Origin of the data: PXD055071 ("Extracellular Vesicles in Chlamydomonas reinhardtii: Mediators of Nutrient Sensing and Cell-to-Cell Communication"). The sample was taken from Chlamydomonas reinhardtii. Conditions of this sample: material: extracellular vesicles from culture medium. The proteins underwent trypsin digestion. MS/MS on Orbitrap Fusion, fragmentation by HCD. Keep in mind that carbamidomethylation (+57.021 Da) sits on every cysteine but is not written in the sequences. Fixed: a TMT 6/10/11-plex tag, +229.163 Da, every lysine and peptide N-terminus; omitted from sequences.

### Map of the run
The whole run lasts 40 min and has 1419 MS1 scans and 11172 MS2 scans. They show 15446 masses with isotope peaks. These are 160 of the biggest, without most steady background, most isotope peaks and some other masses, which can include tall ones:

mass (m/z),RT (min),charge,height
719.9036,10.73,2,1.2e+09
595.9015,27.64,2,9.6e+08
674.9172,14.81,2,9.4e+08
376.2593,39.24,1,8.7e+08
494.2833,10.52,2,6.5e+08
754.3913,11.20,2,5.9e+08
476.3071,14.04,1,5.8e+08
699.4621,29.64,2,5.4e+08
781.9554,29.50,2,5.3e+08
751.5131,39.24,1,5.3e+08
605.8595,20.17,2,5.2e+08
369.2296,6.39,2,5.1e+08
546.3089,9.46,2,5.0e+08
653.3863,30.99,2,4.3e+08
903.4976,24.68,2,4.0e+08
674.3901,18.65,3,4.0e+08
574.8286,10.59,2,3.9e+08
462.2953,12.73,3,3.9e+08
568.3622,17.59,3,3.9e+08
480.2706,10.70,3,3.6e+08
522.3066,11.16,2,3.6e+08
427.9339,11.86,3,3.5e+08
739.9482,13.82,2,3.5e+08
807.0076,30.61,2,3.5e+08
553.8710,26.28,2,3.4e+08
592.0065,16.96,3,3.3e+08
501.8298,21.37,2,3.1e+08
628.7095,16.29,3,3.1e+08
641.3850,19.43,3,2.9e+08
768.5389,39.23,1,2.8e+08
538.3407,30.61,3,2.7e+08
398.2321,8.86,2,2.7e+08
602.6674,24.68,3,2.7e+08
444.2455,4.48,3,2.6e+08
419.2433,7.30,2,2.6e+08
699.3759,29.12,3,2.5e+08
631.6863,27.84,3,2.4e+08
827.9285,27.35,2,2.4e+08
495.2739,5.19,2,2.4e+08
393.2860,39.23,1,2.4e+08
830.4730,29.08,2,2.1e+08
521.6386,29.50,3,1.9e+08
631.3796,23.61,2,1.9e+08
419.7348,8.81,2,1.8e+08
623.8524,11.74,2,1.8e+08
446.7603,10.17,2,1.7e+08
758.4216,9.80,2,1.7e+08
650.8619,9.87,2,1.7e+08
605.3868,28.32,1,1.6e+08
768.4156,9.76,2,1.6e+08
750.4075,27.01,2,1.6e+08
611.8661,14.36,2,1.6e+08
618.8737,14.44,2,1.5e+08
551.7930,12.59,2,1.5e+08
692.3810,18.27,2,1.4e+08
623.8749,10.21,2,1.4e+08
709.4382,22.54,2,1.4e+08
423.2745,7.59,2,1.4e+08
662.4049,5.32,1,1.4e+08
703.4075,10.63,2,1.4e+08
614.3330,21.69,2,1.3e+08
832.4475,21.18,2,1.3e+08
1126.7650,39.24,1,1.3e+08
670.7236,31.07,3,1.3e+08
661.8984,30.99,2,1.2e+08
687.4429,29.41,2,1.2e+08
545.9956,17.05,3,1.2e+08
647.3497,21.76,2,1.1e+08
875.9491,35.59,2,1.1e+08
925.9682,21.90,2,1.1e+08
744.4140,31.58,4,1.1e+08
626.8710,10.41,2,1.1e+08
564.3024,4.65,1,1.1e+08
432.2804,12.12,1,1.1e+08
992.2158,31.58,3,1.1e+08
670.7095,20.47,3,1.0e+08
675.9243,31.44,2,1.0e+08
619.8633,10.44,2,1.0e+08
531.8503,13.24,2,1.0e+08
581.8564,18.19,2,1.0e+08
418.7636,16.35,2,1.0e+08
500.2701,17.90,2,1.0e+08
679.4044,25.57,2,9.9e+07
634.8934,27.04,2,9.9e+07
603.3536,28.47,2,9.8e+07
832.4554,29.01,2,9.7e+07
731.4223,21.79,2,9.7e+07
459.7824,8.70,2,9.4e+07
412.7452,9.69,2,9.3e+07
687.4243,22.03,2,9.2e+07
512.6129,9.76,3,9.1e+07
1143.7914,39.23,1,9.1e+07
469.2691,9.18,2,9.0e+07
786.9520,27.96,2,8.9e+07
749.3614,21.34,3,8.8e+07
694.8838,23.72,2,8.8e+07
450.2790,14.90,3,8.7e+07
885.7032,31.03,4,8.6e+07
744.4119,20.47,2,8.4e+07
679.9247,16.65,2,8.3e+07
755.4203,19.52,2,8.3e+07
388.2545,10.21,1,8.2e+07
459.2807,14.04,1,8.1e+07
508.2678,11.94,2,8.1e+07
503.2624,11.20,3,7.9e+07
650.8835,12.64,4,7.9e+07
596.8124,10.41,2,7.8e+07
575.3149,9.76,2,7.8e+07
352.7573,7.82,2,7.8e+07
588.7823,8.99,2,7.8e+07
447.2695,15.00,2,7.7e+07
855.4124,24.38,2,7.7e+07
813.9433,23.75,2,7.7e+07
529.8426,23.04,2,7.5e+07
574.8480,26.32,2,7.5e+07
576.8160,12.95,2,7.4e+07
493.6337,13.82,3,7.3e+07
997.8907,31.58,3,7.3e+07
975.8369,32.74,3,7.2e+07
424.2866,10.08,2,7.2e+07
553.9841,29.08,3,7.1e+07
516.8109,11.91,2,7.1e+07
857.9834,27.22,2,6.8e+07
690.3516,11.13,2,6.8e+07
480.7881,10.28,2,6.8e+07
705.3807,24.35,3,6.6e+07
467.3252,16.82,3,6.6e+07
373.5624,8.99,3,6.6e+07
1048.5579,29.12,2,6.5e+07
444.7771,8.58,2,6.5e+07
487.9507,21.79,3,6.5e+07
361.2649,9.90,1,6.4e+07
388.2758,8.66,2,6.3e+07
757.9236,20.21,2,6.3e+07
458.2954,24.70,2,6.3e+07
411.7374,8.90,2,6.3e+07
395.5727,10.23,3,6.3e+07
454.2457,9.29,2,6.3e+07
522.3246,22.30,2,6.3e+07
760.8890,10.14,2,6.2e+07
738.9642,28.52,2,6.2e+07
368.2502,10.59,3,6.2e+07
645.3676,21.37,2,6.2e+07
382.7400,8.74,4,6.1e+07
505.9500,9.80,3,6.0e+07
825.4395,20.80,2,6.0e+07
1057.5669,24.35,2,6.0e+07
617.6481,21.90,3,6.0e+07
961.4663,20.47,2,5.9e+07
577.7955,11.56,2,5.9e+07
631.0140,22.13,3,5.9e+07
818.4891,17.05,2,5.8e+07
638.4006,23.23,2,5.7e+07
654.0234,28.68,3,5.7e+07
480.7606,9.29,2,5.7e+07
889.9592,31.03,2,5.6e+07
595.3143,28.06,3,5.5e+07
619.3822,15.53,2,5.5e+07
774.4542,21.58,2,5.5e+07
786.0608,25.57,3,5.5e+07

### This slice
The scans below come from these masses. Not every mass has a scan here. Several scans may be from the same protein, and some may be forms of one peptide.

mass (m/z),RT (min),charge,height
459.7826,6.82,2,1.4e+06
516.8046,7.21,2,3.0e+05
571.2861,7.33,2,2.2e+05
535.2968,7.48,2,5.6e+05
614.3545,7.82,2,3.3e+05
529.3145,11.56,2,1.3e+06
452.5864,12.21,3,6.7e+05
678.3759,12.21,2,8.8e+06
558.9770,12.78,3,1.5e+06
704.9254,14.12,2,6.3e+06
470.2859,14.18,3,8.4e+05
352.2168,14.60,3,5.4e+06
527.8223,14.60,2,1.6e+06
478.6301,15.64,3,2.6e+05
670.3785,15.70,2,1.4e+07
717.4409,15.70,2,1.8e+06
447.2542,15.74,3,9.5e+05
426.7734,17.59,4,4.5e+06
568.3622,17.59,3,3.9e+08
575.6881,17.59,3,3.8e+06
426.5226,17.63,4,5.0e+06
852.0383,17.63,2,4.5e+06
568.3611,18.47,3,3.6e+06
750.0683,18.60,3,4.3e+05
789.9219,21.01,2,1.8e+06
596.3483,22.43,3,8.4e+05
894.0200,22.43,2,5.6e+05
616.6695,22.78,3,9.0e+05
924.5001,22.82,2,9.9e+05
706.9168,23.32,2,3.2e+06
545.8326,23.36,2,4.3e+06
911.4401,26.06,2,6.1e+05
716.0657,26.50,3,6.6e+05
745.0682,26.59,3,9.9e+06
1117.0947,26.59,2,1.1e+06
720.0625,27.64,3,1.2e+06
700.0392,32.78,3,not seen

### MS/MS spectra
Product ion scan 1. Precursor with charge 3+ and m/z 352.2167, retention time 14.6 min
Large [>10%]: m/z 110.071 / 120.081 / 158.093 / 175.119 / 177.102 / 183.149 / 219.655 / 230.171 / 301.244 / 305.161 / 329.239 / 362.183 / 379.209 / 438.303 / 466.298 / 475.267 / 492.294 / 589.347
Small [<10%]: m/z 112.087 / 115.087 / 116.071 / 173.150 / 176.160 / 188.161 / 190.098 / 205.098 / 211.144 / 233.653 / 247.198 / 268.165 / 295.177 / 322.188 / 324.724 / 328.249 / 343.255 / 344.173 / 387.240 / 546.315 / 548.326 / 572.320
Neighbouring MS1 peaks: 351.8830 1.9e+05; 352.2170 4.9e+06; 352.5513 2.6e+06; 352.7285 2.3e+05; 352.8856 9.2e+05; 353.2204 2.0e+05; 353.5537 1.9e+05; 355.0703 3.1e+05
Peptide: VHPLGFR
How sure: 99%
Labelled peaks:
immonium H: 110.071
immonium R-NH3: 112.087
immonium F: 120.081
y1-NH3: 158.093
y1: 175.119
int(GF-CO): 177.102
int(PL-CO): 183.149
int(GF): 205.098
int(PL): 211.144
tag ion: 230.171
b2++: 233.653
int(PLG): 268.165
y5++: 295.177
a1: 301.244
y2-NH3: 305.161
y2: 322.188
b1: 329.239
y3-NH3: 362.183
y3: 379.209
a2: 438.303
b2: 466.298
y4-NH3: 475.267
y4: 492.294
y5-NH3: 572.320
y5: 589.347

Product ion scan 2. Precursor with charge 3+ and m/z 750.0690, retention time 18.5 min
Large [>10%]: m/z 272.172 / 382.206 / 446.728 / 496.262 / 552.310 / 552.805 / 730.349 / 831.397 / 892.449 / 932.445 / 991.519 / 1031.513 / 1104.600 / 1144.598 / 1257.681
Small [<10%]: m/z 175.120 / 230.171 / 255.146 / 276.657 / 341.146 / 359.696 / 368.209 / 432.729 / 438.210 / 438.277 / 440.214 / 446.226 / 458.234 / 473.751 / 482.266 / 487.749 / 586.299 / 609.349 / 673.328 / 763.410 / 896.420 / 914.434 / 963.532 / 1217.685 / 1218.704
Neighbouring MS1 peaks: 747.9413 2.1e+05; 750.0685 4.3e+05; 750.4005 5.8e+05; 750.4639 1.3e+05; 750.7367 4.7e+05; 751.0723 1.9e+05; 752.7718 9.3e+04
Peptide: HANPNEVLIVTTGSQGEPR
How sure: 99%
Labelled peaks:
y1: 175.120
tag ion: 230.171
y2-NH3: 255.146
y2: 272.172
b3++: 276.657
int(PNE): 341.146
b5++: 382.206
b6-NH3++: 438.210
int(PNEV): 440.214
b6++: 446.728
y4: 458.234
b7-NH3++: 487.749
b7++: 496.262
b3: 552.310
b8++: 552.805
y5: 586.299
b9++: 609.349
y6: 673.328
y7: 730.349
b5: 763.410
y8: 831.397
b6: 892.449
y9-H2O: 914.434
y9: 932.445
b7: 991.519
y10: 1031.513
b8: 1104.600
y11: 1144.598
b9: 1217.685
y12: 1257.681

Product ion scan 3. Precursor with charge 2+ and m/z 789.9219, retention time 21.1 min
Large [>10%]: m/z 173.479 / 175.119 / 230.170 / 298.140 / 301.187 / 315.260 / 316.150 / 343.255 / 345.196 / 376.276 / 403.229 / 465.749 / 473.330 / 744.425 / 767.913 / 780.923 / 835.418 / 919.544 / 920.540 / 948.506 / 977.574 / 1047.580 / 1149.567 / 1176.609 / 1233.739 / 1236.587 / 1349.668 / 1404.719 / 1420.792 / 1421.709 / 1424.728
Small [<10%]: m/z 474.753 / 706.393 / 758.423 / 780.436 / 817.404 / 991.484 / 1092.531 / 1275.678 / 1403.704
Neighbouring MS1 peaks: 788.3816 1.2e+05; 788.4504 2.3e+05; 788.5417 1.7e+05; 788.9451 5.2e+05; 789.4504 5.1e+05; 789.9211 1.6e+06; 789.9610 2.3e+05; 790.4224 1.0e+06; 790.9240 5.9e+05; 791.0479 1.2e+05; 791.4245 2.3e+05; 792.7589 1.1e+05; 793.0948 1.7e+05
Peptide: LSGTCSLVEVER
How sure: 99%
Labelled peaks:
y1: 175.119
tag ion: 230.170
a1: 315.260
b1: 343.255
y3: 403.229
y6: 744.425
precursor-H2O++: 780.923
b6-H2O: 817.404
b6: 835.418
b7: 948.506
y8: 991.484
b8: 1047.580
y9: 1092.531
y10: 1149.567
b9: 1176.609
y11: 1236.587
b10: 1275.678
b11: 1404.719

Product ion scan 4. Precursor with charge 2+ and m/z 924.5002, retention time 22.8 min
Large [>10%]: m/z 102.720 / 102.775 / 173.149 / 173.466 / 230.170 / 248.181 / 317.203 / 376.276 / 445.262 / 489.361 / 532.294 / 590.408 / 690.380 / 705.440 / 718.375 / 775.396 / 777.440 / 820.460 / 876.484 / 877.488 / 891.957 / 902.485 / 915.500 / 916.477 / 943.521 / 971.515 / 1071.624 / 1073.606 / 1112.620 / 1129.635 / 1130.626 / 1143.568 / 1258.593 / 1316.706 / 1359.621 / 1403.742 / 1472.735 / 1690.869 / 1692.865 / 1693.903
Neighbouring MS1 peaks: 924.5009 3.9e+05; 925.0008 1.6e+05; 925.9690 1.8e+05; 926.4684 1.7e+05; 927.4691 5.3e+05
Peptide: SQSWGPVGDN(deam)TLK
How sure: 99%
Labelled peaks:
tag ion: 230.170
b1: 317.203
y1: 376.276
b2: 445.262
y2: 489.361
b3: 532.294
y3: 590.408
a4: 690.380
y4: 705.440
b4: 718.375
b5: 775.396
y5: 820.460
y6: 877.488
precursor-H2O++: 915.500
a7: 943.521
b7: 971.515
y8: 1073.606
y9-H2O: 1112.620
y9: 1130.626
b9: 1143.568
b10: 1258.593
y10: 1316.706
y11: 1403.742
b12: 1472.735

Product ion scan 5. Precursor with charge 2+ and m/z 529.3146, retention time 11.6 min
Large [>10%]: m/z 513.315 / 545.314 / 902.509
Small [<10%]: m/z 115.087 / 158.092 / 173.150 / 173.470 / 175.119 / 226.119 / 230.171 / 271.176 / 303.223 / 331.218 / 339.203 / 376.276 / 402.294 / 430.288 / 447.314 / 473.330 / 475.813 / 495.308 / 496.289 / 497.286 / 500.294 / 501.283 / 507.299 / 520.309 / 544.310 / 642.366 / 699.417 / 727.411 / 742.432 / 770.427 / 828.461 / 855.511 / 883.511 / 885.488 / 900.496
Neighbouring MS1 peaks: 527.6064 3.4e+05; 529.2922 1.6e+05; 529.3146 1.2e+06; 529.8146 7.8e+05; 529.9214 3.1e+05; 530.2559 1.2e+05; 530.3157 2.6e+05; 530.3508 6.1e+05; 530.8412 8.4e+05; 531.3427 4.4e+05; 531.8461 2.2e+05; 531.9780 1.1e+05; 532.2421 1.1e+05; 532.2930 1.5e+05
Peptide: TVDPQLR
How sure: 98%
Labelled peaks:
y1-NH3: 158.092
y1: 175.119
int(PQ): 226.119
tag ion: 230.171
y2-NH3: 271.176
a1: 303.223
b1: 331.218
int(PQL): 339.203
a2: 402.294
b2: 430.288
y4-H2O: 495.308
y4-NH3: 496.289
y4: 513.315
precursor-H2O++: 520.309
b3: 545.314
b4: 642.366
y6: 727.411
a5: 742.432
b5: 770.427
a6: 855.511
b6: 883.511

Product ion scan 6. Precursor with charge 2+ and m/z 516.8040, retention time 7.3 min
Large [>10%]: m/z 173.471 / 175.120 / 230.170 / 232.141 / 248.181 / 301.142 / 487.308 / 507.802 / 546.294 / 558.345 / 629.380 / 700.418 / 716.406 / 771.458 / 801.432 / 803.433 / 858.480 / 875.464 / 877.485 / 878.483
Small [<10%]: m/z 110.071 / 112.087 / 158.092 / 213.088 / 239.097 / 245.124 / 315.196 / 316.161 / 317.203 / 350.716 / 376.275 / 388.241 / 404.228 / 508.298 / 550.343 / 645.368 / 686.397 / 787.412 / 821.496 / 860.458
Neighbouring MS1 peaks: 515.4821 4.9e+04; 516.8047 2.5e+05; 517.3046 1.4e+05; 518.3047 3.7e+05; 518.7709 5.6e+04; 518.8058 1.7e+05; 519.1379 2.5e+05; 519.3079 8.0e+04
Peptide: SAVAAAASR
How sure: 99%
Labelled peaks:
immonium R-NH3: 112.087
y1-NH3: 158.092
y1: 175.120
tag ion: 230.170
y2-NH3: 245.124
y3-NH3: 316.161
b1: 317.203
b2: 388.241
y4: 404.228
b3: 487.308
precursor-H2O++: 507.802
precursor-NH3++: 508.298
y6: 546.294
b4: 558.345
b5: 629.380
y7: 645.368
b6: 700.418
y8: 716.406
b7: 771.458
b8: 858.480

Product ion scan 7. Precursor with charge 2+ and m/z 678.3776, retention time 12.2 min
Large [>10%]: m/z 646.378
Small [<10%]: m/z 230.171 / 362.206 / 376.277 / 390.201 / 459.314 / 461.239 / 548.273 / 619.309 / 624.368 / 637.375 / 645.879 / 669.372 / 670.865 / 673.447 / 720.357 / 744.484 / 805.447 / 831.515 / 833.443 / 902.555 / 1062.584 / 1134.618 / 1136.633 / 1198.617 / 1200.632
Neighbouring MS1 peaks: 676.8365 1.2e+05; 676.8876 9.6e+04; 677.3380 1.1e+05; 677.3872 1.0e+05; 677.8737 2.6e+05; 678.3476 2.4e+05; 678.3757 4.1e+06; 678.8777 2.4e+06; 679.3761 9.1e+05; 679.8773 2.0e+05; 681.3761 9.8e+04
Peptide: CASATIM(ox)K
How sure: 90%
Labelled peaks:
tag ion: 230.171
a1: 362.206
y1: 376.277
b1: 390.201
y2-CH4SO: 459.314
b2: 461.239
b3: 548.273
b4: 619.309
precursor-CH4SO++: 646.378
precursor-H2O++: 669.372
y4-CH4SO: 673.447
b5: 720.357
y5-CH4SO: 744.484
a6: 805.447
y6-CH4SO: 831.515
b6: 833.443
y7-CH4SO: 902.555

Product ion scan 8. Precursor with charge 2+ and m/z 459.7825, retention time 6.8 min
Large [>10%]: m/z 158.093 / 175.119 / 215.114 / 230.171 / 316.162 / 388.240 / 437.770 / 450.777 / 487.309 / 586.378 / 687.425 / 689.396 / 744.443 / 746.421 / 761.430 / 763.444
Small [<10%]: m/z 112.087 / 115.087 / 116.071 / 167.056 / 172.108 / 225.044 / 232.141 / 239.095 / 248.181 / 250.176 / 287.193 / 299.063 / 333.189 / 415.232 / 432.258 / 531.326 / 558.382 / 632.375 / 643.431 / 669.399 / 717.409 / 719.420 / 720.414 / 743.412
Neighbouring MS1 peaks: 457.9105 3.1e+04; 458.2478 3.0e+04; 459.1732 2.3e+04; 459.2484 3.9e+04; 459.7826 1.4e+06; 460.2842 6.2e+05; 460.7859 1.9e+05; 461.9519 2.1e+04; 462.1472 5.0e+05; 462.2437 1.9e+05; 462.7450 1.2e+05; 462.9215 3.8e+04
Peptide: GTVVTGR
How sure: 99%
Labelled peaks:
immonium R-NH3: 112.087
y1-NH3: 158.093
y1: 175.119
y2-NH3: 215.114
tag ion: 230.171
y2: 232.141
b1: 287.193
y3-NH3: 316.162
y3: 333.189
b2: 388.240
y4-NH3: 415.232
y4: 432.258
precursor-H2O++: 450.777
b3: 487.309
y5: 531.326
a4: 558.382
b4: 586.378
y6: 632.375
b5: 687.425
b6: 744.443

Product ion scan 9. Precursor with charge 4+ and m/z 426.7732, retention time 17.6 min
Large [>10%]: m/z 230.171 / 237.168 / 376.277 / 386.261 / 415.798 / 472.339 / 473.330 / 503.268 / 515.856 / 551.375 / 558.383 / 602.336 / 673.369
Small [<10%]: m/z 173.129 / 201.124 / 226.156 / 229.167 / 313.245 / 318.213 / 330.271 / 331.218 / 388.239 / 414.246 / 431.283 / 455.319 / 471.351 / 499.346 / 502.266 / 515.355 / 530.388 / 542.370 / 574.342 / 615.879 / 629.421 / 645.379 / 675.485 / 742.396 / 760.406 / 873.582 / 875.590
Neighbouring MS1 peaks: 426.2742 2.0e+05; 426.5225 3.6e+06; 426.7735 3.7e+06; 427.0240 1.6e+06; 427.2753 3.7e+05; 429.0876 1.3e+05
Peptide: TGDVASLKPK isolated at M+1
How sure: 99%
Labelled peaks:
int(SL-CO): 173.129
int(SL): 201.124
tag ion: 230.171
y2++: 237.168
b1: 331.218
y1: 376.277
b2: 388.239
y3++: 415.798
y2-H2O: 455.319
int(LK): 471.351
y4++: 472.339
y2: 473.330
b3: 503.268
y5++: 515.856
y6-H2O++: 542.370
y6++: 551.375
int(SLK): 558.383
a4: 574.342
b4: 602.336
b8++: 615.879
int(ASLK): 629.421
a5: 645.379
b5: 673.369
b6-H2O: 742.396
b6: 760.406

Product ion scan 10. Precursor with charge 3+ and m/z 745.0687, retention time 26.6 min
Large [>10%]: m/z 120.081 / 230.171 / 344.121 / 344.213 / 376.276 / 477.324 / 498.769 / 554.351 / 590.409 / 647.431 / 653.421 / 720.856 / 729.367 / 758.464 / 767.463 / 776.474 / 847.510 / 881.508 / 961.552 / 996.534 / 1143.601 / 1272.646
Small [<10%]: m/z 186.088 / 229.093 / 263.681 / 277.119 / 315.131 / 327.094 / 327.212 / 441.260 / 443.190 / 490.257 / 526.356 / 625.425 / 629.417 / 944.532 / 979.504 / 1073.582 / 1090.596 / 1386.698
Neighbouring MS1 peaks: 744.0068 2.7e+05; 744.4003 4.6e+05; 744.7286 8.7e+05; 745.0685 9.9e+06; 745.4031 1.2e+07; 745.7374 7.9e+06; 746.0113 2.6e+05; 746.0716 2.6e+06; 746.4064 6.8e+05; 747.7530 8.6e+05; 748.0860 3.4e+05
Peptide: NPLVNNDFENAEGLTK
How sure: 99%
Labelled peaks:
immonium F: 120.081
int(NA): 186.088
int(NN): 229.093
tag ion: 230.171
int(FE): 277.119
int(ENA): 315.131
int(NND): 344.121
b1: 344.213
y1: 376.276
int(VNND): 443.190
y2: 477.324
a3: 526.356
b3: 554.351
y3: 590.409
a4: 625.425
y4-H2O: 629.417
y4: 647.431
b4: 653.421
y5-H2O: 758.464
b5: 767.463
y5: 776.474
y6: 847.510
b6: 881.508
y7-NH3: 944.532
y7: 961.552
b7-NH3: 979.504
b7: 996.534
y8: 1090.596
b8: 1143.601
b9: 1272.646
b10: 1386.698

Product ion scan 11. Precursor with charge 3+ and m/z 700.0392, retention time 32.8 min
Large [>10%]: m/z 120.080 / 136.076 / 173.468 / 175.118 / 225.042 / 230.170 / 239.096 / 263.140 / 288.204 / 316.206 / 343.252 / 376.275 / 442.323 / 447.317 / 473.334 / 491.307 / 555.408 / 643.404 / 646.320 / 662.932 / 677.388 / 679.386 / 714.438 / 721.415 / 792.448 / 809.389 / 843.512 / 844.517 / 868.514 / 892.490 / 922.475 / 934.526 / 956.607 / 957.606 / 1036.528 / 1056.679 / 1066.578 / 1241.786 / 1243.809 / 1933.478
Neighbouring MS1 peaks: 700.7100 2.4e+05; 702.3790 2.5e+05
Peptide: TQIAAYGLELYNEDLR
How sure: 95%
Labelled peaks:
immonium Y: 136.076
y1: 175.118
tag ion: 230.170
y2: 288.204
b4: 643.404
y5: 646.320
b5: 714.438
y6: 809.389
y7: 922.475
b7: 934.526

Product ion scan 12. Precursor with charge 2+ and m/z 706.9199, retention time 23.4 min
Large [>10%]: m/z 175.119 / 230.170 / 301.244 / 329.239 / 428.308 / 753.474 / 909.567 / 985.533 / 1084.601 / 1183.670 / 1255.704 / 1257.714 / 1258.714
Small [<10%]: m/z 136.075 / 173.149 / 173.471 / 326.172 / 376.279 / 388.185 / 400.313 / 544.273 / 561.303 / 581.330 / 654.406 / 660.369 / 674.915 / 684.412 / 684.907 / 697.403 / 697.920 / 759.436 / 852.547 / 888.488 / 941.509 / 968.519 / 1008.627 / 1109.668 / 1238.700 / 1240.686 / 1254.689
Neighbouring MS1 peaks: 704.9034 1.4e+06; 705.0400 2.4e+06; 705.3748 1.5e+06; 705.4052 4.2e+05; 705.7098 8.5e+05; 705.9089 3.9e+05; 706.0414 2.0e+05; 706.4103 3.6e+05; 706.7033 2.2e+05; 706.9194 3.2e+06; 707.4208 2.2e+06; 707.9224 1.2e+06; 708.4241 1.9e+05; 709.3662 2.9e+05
Peptide: VVPEVVGVTER
How sure: 99%
Labelled peaks:
y1: 175.119
tag ion: 230.170
a1: 301.244
int(VPE): 326.172
b1: 329.239
y3-NH3: 388.185
a2: 400.313
b2: 428.308
y5-NH3: 544.273
y5: 561.303
int(PEVVGV): 581.330
b4: 654.406
y6: 660.369
precursor-H2O++: 697.920
b5: 753.474
y7: 759.436
b6: 852.547
y8: 888.488
b7: 909.567
y9-NH3: 968.519
y9: 985.533
b8: 1008.627
y10: 1084.601
b9: 1109.668
b10: 1238.700

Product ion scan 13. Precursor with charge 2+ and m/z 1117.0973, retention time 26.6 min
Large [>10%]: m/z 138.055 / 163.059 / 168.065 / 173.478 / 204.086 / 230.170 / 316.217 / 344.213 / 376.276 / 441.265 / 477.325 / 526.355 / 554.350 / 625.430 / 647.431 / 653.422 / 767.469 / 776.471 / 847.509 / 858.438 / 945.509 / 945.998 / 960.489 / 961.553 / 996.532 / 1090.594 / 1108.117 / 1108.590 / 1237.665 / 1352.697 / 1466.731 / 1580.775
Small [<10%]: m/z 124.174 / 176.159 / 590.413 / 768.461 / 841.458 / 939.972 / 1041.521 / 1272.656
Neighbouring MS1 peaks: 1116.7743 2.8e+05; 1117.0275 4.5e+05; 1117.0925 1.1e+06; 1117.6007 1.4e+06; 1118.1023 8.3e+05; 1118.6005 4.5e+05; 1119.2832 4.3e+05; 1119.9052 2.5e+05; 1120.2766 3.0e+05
The same neutral mass as scan 10, at another charge and at about the same time. Recurring here: that scan's y1, y2, y3, y4, y5, y6, y7 and y8.
Peptide: NPLVNNDFENAEGLTK
How sure: 99%
Labelled peaks:
tag ion: 230.170
a1: 316.217
b1: 344.213
y1: 376.276
b2: 441.265
y2: 477.325
a3: 526.355
b3: 554.350
y3: 590.413
y4: 647.431
b4: 653.422
b5: 767.469
y5: 776.471
y6: 847.509
y7: 961.553
b7: 996.532
y8: 1090.594
precursor-NH3++: 1108.590
y9: 1237.665
b9: 1272.656
y10: 1352.697
y11: 1466.731
y12: 1580.775

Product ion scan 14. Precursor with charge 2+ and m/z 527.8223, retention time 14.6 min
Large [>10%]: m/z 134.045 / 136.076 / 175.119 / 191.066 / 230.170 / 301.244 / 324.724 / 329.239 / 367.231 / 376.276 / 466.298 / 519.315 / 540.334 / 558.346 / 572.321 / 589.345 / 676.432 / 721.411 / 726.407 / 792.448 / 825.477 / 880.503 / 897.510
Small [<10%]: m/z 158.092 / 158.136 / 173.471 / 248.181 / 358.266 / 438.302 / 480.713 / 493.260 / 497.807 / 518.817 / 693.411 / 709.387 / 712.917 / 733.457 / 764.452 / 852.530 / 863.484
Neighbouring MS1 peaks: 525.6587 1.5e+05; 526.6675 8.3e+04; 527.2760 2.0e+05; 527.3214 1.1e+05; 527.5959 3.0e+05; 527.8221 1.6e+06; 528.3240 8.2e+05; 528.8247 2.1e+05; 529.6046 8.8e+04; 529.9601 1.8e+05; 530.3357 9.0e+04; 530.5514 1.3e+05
The same neutral mass as scan 1, in a different charge state and at about the same time. Recurring here: scan 1's b1, b2, y1 and y5.
Peptide: VHPLGFR
How sure: 95%
Labelled peaks:
y1-NH3: 158.092
y1: 175.119
tag ion: 230.170
a1: 301.244
b1: 329.239
b5++: 367.231
a2: 438.302
b2: 466.298
precursor-H2O++: 518.817
y5-NH3: 572.321
y5: 589.345
b4: 676.432
y6: 726.407
b5: 733.457

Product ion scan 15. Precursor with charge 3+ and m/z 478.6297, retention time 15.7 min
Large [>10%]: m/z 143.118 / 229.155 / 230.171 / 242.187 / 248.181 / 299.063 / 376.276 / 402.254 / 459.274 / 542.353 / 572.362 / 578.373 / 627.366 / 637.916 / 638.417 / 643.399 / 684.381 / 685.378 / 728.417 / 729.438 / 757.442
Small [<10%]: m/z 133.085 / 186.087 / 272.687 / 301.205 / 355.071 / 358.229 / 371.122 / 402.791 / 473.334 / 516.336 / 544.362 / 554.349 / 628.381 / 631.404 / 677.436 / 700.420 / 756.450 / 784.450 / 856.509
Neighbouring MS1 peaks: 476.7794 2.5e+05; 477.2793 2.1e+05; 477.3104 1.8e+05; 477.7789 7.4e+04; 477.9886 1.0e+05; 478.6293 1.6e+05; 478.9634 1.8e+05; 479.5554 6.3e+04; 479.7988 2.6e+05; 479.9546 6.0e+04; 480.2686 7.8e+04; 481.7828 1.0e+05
Peptide: QTIANVTTK
How sure: 99%
Labelled peaks:
int(AN): 186.087
tag ion: 230.171
b1: 358.229
y1: 376.276
b2: 459.274
a3: 544.362
b3-H2O: 554.349
b3: 572.362
y3: 578.373
b4: 643.399
y4: 677.436
b5: 757.442
b6: 856.509

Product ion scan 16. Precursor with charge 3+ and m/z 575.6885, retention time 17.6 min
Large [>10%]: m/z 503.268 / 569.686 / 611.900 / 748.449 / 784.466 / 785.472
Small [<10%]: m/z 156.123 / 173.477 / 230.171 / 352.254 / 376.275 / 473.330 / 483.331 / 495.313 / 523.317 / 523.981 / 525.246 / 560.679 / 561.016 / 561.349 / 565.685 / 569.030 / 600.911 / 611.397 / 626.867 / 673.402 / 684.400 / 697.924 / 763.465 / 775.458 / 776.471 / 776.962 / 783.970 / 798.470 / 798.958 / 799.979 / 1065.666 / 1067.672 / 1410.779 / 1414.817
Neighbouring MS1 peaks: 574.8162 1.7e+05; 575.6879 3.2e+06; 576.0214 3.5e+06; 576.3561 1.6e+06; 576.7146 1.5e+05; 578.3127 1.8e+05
Peptide: TGDVASLKPK and a sodium ion in place of a proton (+21.982 Da), position not fixed by the fragments
How sure: 40%
Labelled peaks:
tag ion: 230.171
y1: 376.275
y2: 473.330
b3: 525.246
precursor-H2O+++: 569.686
y7++: 600.911
b8++: 626.867
y9++: 697.924

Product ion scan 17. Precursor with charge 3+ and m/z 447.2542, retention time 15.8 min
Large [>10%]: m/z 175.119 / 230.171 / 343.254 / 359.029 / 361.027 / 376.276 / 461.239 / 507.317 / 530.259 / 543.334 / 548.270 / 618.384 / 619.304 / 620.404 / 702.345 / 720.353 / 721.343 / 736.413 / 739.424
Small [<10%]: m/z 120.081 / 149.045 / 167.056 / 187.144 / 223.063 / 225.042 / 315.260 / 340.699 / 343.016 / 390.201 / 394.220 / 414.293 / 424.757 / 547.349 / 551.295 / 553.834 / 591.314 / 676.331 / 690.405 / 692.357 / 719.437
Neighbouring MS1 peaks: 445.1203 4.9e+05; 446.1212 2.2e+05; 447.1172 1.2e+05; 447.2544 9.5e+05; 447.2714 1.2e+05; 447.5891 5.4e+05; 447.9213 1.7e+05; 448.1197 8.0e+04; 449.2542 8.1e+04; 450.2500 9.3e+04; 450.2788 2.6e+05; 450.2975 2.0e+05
Relative to scan 7, this peptide measures about 16.00 Da lighter. The peaks in common include that scan's b1, b2, b3, b4, b5 and y1.
Peptide: CASATIMK
How sure: 99%
Labelled peaks:
tag ion: 230.171
y1: 376.276
b1: 390.201
b2: 461.239
y2: 507.317
b3-H2O: 530.259
b3: 548.270
a4: 591.314
b4: 619.304
y3: 620.404
a5: 692.357
b5-H2O: 702.345
b5: 720.353

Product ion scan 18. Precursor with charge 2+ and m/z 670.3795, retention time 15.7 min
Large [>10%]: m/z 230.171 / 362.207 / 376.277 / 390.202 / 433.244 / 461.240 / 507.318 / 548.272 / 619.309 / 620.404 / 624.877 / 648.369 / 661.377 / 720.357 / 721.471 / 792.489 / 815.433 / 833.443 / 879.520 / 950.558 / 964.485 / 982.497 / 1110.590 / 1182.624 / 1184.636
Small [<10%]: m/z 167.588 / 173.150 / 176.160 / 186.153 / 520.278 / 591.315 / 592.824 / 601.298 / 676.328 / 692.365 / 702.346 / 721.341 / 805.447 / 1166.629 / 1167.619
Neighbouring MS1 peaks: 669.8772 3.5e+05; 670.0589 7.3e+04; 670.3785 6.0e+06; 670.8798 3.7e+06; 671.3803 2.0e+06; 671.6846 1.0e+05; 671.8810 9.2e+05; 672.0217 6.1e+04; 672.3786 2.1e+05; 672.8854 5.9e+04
Same neutral mass as scan 17, at another charge and at about the same time. Recurring here: that scan's b1, b2, b3, b4, b5, y1, y2 and y3.
Peptide: CASATIMK
How sure: 99%
Labelled peaks:
tag ion: 230.171
a1: 362.207
y1: 376.277
b1: 390.202
a2: 433.244
b2: 461.240
y2: 507.318
a3: 520.278
b3: 548.272
a4: 591.315
b4-H2O: 601.298
b4: 619.309
y3: 620.404
precursor-H2O++: 661.377
a5: 692.365
b5-H2O: 702.346
b5: 720.357
y5: 792.489
a6: 805.447
b6-H2O: 815.433
b6: 833.443
y6: 879.520
y7: 950.558
b7: 964.485

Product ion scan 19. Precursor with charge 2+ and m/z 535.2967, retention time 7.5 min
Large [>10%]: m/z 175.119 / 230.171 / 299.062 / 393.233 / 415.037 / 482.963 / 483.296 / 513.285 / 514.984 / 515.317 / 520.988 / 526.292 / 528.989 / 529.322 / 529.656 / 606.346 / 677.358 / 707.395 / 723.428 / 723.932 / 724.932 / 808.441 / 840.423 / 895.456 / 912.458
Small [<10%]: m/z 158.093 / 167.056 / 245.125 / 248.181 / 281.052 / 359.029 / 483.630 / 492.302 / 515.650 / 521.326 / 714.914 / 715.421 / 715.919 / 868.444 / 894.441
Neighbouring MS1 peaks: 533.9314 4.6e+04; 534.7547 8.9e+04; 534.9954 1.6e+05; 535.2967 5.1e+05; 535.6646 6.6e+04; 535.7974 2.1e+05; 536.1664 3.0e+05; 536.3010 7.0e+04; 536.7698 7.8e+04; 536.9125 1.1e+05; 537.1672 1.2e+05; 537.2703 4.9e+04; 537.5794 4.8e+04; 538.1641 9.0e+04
Peptide: YVNTTSR
How sure: 99%
Labelled peaks:
y1-NH3: 158.093
y1: 175.119
tag ion: 230.171
y2-NH3: 245.125
b1: 393.233
b2: 492.302
precursor-H2O++: 526.292
b3: 606.346
y6: 677.358
b4: 707.395
b5: 808.441

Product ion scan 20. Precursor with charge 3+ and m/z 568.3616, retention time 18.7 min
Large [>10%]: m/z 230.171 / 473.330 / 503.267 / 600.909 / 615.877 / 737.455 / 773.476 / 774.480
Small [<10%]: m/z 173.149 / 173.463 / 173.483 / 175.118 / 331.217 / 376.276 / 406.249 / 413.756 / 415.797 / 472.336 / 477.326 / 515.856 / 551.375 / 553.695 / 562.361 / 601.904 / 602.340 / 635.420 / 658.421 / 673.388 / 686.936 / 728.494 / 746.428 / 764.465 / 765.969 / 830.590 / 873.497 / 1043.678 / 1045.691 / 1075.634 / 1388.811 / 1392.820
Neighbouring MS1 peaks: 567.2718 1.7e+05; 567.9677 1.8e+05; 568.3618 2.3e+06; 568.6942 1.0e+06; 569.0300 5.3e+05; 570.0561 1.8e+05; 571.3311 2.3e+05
Peptide: TGDVASLKPK
How sure: 99%
Labelled peaks:
tag ion: 230.171
b1: 331.217
y1: 376.276
y3++: 415.797
y4++: 472.336
y2: 473.330
b3: 503.267
y5++: 515.856
y6++: 551.375
precursor-H2O+++: 562.361
y7++: 600.909
b4: 602.340
b8++: 615.877
y8++: 658.421
y9++: 686.936
y3: 830.590
b7: 873.497

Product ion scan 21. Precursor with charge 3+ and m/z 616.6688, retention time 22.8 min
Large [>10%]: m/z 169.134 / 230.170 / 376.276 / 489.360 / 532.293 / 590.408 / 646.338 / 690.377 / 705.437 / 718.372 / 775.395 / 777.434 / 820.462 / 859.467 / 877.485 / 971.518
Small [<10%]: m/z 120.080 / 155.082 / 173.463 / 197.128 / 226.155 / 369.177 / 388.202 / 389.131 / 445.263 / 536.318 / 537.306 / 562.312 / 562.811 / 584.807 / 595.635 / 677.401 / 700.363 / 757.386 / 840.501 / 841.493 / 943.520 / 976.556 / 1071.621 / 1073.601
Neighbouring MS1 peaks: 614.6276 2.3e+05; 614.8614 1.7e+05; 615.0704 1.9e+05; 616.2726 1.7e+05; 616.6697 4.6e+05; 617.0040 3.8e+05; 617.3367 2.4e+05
Same neutral mass as scan 4, in a different charge state and at about the same time. Shared peaks include scan 4's b7, y1, y2, y3, y4, y5, y6 and y8.
Peptide: SQSWGPVGDN(deam)TLK
How sure: 99%
Labelled peaks:
int(GP): 155.082
int(PV-CO): 169.134
int(PV): 197.128
tag ion: 230.170
int(PVGD): 369.177
y1: 376.276
int(GDN(deam)T): 389.131
b2: 445.263
y2: 489.360
b3: 532.293
y8++: 537.306
y3: 590.408
a4: 690.377
b4-H2O: 700.363
y4: 705.437
b4: 718.372
b5-H2O: 757.386
b5: 775.395
y5: 820.462
y6-H2O: 859.467
y6: 877.485
a7: 943.520
b7: 971.518
y7: 976.556
y8: 1073.601

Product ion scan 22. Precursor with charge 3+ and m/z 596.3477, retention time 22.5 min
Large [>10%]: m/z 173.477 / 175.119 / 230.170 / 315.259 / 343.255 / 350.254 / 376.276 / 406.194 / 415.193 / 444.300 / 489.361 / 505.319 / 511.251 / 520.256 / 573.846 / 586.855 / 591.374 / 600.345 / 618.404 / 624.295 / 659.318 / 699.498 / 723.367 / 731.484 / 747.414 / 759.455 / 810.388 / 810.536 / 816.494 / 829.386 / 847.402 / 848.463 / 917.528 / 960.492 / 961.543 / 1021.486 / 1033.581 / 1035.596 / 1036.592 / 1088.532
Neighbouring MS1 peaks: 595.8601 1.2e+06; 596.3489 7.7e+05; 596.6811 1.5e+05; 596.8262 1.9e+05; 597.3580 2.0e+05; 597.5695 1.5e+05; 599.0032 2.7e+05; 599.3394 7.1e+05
Peptide: GENETSIQPILK
How sure: 99%
Labelled peaks:
tag ion: 230.170
y4++: 350.254
y1: 376.276
y2: 489.361
b4: 659.318
y4: 699.498
y5-NH3: 810.536
b6-H2O: 829.386
b6: 847.402
b7: 960.492

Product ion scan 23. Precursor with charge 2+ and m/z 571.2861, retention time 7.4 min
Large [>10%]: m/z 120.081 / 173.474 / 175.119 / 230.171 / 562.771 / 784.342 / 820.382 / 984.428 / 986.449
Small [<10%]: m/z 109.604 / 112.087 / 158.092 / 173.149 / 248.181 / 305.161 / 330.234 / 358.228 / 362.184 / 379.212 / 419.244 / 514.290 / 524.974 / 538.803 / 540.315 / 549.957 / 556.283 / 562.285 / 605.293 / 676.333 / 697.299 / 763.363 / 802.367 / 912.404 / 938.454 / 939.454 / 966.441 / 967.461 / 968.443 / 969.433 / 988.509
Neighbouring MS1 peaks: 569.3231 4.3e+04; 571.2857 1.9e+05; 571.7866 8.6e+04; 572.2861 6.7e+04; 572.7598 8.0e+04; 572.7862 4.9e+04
Peptide: QSCASGFR
How sure: 99%
Labelled peaks:
immonium R-NH3: 112.087
immonium F: 120.081
y1-NH3: 158.092
y1: 175.119
tag ion: 230.171
y2-NH3: 305.161
a1: 330.234
b1: 358.228
y3-NH3: 362.184
y3: 379.212
precursor-H2O++: 562.285
precursor-NH3++: 562.771
b3: 605.293
b4: 676.333
y6: 697.299
b5: 763.363
y7: 784.342
b6-H2O: 802.367
b6: 820.382
a7: 939.454
b7: 967.461

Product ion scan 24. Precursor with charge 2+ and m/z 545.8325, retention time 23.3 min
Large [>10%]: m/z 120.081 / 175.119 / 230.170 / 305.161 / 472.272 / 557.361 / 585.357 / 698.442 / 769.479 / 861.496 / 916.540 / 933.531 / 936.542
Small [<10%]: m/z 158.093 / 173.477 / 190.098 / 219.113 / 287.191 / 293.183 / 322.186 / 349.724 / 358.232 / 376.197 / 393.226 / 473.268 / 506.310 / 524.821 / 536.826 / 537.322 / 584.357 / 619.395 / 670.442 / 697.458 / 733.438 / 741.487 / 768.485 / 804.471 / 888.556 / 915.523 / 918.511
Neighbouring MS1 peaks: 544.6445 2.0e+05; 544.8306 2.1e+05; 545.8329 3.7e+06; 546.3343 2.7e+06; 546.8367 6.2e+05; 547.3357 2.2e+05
Peptide: GANILAFR
How sure: 99%
Labelled peaks:
immonium F: 120.081
y1-NH3: 158.093
y1: 175.119
int(AF): 219.113
tag ion: 230.170
b1: 287.191
y2-NH3: 305.161
y2: 322.186
b2: 358.232
y3-NH3: 376.197
y3: 393.226
b3: 472.272
y4: 506.310
precursor-H2O++: 536.826
precursor-NH3++: 537.322
a4: 557.361
b4: 585.357
y5: 619.395
a5: 670.442
b5: 698.442
y6: 733.438
a6: 741.487
b6: 769.479
y7: 804.471
a7: 888.556
b7: 916.540

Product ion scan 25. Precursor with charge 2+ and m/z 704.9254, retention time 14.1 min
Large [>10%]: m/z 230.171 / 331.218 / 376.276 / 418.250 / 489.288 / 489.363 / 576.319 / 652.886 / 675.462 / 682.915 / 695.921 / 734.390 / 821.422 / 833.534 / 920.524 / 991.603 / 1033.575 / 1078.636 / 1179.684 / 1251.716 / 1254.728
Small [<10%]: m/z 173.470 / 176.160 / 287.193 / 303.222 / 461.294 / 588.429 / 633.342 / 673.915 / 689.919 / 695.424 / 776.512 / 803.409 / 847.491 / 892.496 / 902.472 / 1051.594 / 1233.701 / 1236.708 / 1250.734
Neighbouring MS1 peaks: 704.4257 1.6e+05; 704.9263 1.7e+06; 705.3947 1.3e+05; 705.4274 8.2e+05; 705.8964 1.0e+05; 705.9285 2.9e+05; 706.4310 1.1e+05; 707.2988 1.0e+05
Peptide: TSASGTSVLK
How sure: 99%
Labelled peaks:
tag ion: 230.171
a1: 303.222
b1: 331.218
y1: 376.276
b2: 418.250
a3: 461.294
b3: 489.288
y2: 489.363
b4: 576.319
y3: 588.429
b5: 633.342
y4: 675.462
precursor-H2O++: 695.921
b6: 734.390
y5: 776.512
b7-H2O: 803.409
b7: 821.422
y6: 833.534
b8-H2O: 902.472
y8: 991.603
b9: 1033.575
y9: 1078.636

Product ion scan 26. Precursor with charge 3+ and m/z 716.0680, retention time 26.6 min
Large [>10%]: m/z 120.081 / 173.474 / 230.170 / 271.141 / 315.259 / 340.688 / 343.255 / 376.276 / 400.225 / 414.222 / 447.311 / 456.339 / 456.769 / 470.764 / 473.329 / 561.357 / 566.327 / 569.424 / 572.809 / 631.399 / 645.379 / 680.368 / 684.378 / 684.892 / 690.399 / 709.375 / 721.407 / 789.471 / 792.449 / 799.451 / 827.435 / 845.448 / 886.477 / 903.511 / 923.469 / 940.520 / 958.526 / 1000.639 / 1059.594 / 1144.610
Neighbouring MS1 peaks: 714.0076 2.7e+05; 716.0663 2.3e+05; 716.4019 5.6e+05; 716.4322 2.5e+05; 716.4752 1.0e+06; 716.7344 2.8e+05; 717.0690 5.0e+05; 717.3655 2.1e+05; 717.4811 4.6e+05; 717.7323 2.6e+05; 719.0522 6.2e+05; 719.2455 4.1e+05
Peptide: QHANFLFGVNVENAK
How sure: 99%
Labelled peaks:
immonium F: 120.081
tag ion: 230.170
int(GVN): 271.141
b4++: 340.688
y1: 376.276
b5++: 414.222
y2: 447.311
b6++: 470.764
y3: 561.357
b3: 566.327
b8++: 572.809
b4: 680.368
y4: 690.399
y5: 789.471
b5: 827.435
y6-NH3: 886.477
y6: 903.511
b6: 940.520
y8: 1059.594
b8: 1144.610

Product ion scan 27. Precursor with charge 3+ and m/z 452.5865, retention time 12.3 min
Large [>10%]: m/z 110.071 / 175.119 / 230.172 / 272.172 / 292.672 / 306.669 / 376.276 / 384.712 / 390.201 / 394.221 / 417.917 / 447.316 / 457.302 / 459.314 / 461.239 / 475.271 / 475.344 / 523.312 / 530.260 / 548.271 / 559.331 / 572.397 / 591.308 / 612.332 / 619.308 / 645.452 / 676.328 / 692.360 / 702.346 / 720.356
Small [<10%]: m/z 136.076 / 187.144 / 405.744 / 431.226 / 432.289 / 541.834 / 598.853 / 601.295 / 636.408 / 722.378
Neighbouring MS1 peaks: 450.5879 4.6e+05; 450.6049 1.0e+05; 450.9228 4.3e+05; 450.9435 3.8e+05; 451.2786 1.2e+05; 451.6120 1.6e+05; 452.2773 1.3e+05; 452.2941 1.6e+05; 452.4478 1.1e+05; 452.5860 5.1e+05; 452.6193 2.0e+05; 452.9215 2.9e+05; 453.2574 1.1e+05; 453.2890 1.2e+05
The same neutral mass as scan 7, in a different charge state and at about the same time. The peaks in common include that scan's b1, b2, b3, b4, b5 and y1.
Peptide: CASATIM(ox)K
How sure: 99%
Labelled peaks:
tag ion: 230.172
y1: 376.276
b1: 390.201
y2-CH4SO: 459.314
b2: 461.239
y7-NH3++: 475.271
y2: 523.312
b3-H2O: 530.260
b3: 548.271
y3-CH4SO: 572.397
b4-H2O: 601.295
b4: 619.308
a5: 692.360
b5-H2O: 702.346
b5: 720.356

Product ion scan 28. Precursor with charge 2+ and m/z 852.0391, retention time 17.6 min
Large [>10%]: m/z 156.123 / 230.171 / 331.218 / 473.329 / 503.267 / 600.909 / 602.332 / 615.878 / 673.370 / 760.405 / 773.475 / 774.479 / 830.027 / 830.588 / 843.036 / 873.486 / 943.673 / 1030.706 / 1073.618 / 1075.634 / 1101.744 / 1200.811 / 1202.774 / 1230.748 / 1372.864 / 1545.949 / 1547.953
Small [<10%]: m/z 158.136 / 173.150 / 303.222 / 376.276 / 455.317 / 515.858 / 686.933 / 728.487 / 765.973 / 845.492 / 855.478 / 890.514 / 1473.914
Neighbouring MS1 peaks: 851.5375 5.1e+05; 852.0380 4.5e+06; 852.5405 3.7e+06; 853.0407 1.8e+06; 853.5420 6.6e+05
Same neutral mass as scan 20, at another charge. The peaks in common include that scan's b7, b8++, y1, y2, y3, y5++, y7++ and y9++.
Peptide: TGDVASLKPK
How sure: 99%
Labelled peaks:
tag ion: 230.171
a1: 303.222
b1: 331.218
y1: 376.276
y2-H2O: 455.317
y2: 473.329
b3: 503.267
y5++: 515.858
y7++: 600.909
b4: 602.332
b8++: 615.878
b5: 673.370
y9++: 686.933
b6: 760.405
y3: 830.588
precursor-H2O++: 843.036
a7: 845.492
b7-H2O: 855.478
b7: 873.486
y4: 943.673
y5: 1030.706
y6: 1101.744
y7: 1200.811
b8: 1230.748
y9: 1372.864

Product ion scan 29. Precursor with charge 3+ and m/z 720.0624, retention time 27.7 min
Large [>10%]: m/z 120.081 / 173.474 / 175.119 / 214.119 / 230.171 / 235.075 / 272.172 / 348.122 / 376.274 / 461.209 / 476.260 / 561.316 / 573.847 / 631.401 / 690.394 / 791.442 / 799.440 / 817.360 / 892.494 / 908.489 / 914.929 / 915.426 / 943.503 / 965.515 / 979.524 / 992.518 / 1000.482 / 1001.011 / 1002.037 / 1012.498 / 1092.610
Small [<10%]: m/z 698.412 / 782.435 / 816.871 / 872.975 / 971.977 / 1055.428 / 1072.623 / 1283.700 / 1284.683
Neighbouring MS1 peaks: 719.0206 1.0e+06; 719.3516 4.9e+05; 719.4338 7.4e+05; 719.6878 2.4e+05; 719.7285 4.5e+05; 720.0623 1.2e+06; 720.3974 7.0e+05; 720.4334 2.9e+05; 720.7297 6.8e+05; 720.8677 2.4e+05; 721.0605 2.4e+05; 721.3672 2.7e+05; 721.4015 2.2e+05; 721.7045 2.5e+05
Peptide: GAQTFYDKLDFAPAR
How sure: 90%
Labelled peaks:
immonium F: 120.081
y1: 175.119
tag ion: 230.171
y5: 561.316
y8++: 573.847
b10++: 799.440
b11++: 872.975
b12++: 908.489
b7: 1012.498

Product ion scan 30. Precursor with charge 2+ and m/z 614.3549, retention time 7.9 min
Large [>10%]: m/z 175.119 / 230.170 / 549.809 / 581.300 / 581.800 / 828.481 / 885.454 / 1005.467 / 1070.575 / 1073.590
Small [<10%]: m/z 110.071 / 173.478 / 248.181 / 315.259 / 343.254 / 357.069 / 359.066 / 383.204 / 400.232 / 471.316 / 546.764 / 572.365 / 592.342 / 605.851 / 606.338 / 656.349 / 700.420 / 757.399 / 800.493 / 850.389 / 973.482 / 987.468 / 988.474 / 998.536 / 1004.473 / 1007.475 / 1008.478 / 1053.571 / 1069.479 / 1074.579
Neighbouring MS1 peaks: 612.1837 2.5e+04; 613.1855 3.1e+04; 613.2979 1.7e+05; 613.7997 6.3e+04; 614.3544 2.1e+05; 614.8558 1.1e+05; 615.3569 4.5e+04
Peptide: LQTQQPQR
How sure: 99%
Labelled peaks:
y1: 175.119
tag ion: 230.170
a1: 315.259
b1: 343.254
y3-NH3: 383.204
y3: 400.232
b2: 471.316
b3: 572.365
precursor-NH3++: 605.851
y5: 656.349
b4: 700.420
y6: 757.399
b5: 828.481
y7: 885.454

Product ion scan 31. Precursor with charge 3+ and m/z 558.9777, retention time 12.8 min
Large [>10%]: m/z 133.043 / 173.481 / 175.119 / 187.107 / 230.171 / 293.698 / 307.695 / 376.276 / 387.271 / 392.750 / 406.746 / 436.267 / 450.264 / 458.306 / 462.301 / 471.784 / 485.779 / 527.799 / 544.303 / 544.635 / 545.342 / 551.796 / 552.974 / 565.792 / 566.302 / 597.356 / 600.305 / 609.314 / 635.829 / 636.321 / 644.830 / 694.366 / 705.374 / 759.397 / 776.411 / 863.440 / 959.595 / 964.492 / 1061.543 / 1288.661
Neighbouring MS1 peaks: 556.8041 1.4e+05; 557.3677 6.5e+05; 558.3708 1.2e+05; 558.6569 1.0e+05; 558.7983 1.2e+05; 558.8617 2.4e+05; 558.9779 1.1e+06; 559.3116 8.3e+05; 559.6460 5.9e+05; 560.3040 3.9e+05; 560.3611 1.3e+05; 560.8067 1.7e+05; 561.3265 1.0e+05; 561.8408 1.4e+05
Peptide: RVEPTSACSAVLR
How sure: 99%
Labelled peaks:
immonium C(cam): 133.043
y1: 175.119
tag ion: 230.171
b3++: 307.695
y3: 387.271
b5++: 406.746
b6++: 450.264
y4: 458.306
b7++: 485.779
y5: 545.342
precursor-H2O+++: 552.974
b8++: 565.792
b3-NH3: 597.356
b9-H2O++: 600.305
b9++: 609.314
b10-H2O++: 635.829
b10-NH3++: 636.321
b10++: 644.830
b11++: 694.366
y6: 705.374
y7: 776.411
y8: 863.440
y9: 964.492
y10: 1061.543
b10: 1288.661

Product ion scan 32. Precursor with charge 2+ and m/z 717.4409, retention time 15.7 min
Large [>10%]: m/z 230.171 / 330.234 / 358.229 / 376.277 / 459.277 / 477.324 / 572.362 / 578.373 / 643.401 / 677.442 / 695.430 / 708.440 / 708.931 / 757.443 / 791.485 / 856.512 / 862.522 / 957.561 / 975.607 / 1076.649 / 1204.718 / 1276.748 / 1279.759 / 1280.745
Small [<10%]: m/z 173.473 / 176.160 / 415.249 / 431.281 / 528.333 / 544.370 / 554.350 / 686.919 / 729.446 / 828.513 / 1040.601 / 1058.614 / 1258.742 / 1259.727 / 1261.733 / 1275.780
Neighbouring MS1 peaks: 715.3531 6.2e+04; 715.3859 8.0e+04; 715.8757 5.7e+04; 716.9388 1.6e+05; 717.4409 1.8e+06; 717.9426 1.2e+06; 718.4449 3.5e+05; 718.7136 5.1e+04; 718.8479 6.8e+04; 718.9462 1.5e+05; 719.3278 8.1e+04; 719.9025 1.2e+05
The same neutral mass as scan 15, at another charge and at about the same time. Recurring here: that scan's b2, b3, b4, b5, b6, y1, y3 and y4.
Peptide: QTIANVTTK
How sure: 99%
Labelled peaks:
tag ion: 230.171
a1: 330.234
b1: 358.229
y1: 376.277
a2: 431.281
b2: 459.277
y2: 477.324
a3: 544.370
b3-H2O: 554.350
b3: 572.362
y3: 578.373
b4: 643.401
y4: 677.442
precursor-H2O++: 708.440
precursor-NH3++: 708.931
a5: 729.446
b5: 757.443
y5: 791.485
a6: 828.513
b6: 856.512
y6: 862.522
b7: 957.561
y7: 975.607
b8-H2O: 1040.601
b8: 1058.614
y8: 1076.649

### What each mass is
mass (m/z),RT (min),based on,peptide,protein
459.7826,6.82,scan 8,GTVVTGR,a variant or close relative of tufA
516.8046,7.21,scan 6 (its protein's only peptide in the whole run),SAVAAAASR,Uncharacterized protein (A0A2K3D0I3) (rests on one peptide)
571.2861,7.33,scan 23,QSCASGFR,Pherophorin domain-containing protein (A0A2K3DT03)
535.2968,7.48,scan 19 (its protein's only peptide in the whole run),YVNTTSR,Endonuclease/exonuclease/phosphatase domain-containing protein (A0A2K3DEZ7) (rests on one peptide)
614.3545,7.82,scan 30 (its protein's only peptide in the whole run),LQTQQPQR,MYND-type domain-containing protein (A0A2K3CSB4) (rests on one peptide)
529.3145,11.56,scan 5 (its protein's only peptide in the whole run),TVDPQLR,Ion transport domain-containing protein (A0A2K3CT75) (rests on one peptide)
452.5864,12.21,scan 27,CASATIM(ox)K,Pherophorin domain-containing protein (A0A2K3DT03)
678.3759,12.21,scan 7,CASATIM(ox)K,Pherophorin domain-containing protein (A0A2K3DT03)
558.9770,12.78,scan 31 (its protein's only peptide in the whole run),RVEPTSACSAVLR,Protease Do-like PDZ domain-containing protein (A0A2K3D0A8) (rests on one peptide)
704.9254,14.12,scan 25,TSASGTSVLK,rps3
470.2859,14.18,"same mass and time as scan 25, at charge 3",TSASGTSVLK,rps3
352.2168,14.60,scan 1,VHPLGFR,rps3
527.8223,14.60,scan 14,VHPLGFR,rps3
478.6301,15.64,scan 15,QTIANVTTK,rps3
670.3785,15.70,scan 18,CASATIMK,Pherophorin domain-containing protein (A0A2K3DT03)
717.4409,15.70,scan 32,QTIANVTTK,rps3
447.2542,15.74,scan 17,CASATIMK,Pherophorin domain-containing protein (A0A2K3DT03)
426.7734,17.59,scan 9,TGDVASLKPK isolated at M+1,Pherophorin domain-containing protein (A0A2K3DT03)
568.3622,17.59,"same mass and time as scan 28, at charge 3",TGDVASLKPK,Pherophorin domain-containing protein (A0A2K3DT03)
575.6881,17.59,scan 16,TGDVASLKPK + a sodium ion in place of a proton (+21.982 Da) (site open) (only a guess),"Pherophorin domain-containing protein (A0A2K3DT03), if the peptide is right"
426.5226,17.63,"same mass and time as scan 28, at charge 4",TGDVASLKPK,Pherophorin domain-containing protein (A0A2K3DT03)
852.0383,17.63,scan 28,TGDVASLKPK,Pherophorin domain-containing protein (A0A2K3DT03)
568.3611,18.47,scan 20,TGDVASLKPK,Pherophorin domain-containing protein (A0A2K3DT03)
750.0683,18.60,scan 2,HANPNEVLIVTTGSQGEPR,RNJ1
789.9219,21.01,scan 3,LSGTCSLVEVER,RNJ1
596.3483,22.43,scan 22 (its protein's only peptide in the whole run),GENETSIQPILK,Uncharacterized protein (A8I594) (rests on one peptide)
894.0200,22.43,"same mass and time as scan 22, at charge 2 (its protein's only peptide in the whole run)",GENETSIQPILK,Uncharacterized protein (A8I594) (rests on one peptide)
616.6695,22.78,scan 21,SQSWGPVGDN(deam)TLK,Pherophorin domain-containing protein (A0A2K3DT03)
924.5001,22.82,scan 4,SQSWGPVGDN(deam)TLK,Pherophorin domain-containing protein (A0A2K3DT03)
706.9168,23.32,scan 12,VVPEVVGVTER,iar1
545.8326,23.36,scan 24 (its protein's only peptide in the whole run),GANILAFR,Flagellar associated protein (A0A2K3D2B3) (rests on one peptide)
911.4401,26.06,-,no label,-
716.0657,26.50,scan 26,QHANFLFGVNVENAK,rps3
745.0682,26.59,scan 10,NPLVNNDFENAEGLTK,rps3
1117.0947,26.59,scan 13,NPLVNNDFENAEGLTK,rps3
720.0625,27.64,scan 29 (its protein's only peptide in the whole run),GAQTFYDKLDFAPAR,Serine protease (A0A2K3DN45) (rests on one peptide)
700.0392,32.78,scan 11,TQIAAYGLELYNEDLR,iar1

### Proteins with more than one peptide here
- Scans 1, 10, 13, 14, 15, 25, 26 and 32: 5 peptides of Small ribosomal subunit protein uS3c (rps3, Q08365). These scans cover residues 5-11, 159-168, 417-425, 521-535 and 555-570 of its 712 residues.
- Scans 2 and 3: 2 peptides of Chloroplast RNase J variant 1 (RNJ1, B2YFW5). These scans cover residues 402-420 and 654-665 of its 920 residues.
- Scans 4, 7, 9, 17, 18, 20, 21, 23, 27 and 28: 4 peptides of Pherophorin domain-containing protein (CHLRE_05g238650v5, A0A2K3DT03). These scans cover residues 99-106, 452-459, 489-501 and 509-518 of its 558 residues. Scan 16 may belong here too.
- Scans 11 and 12: 2 peptides of Iar1 InvA related Kinesin (iar1, Q7X931). These scans cover residues 156-171 and 209-219 of its 1009 residues.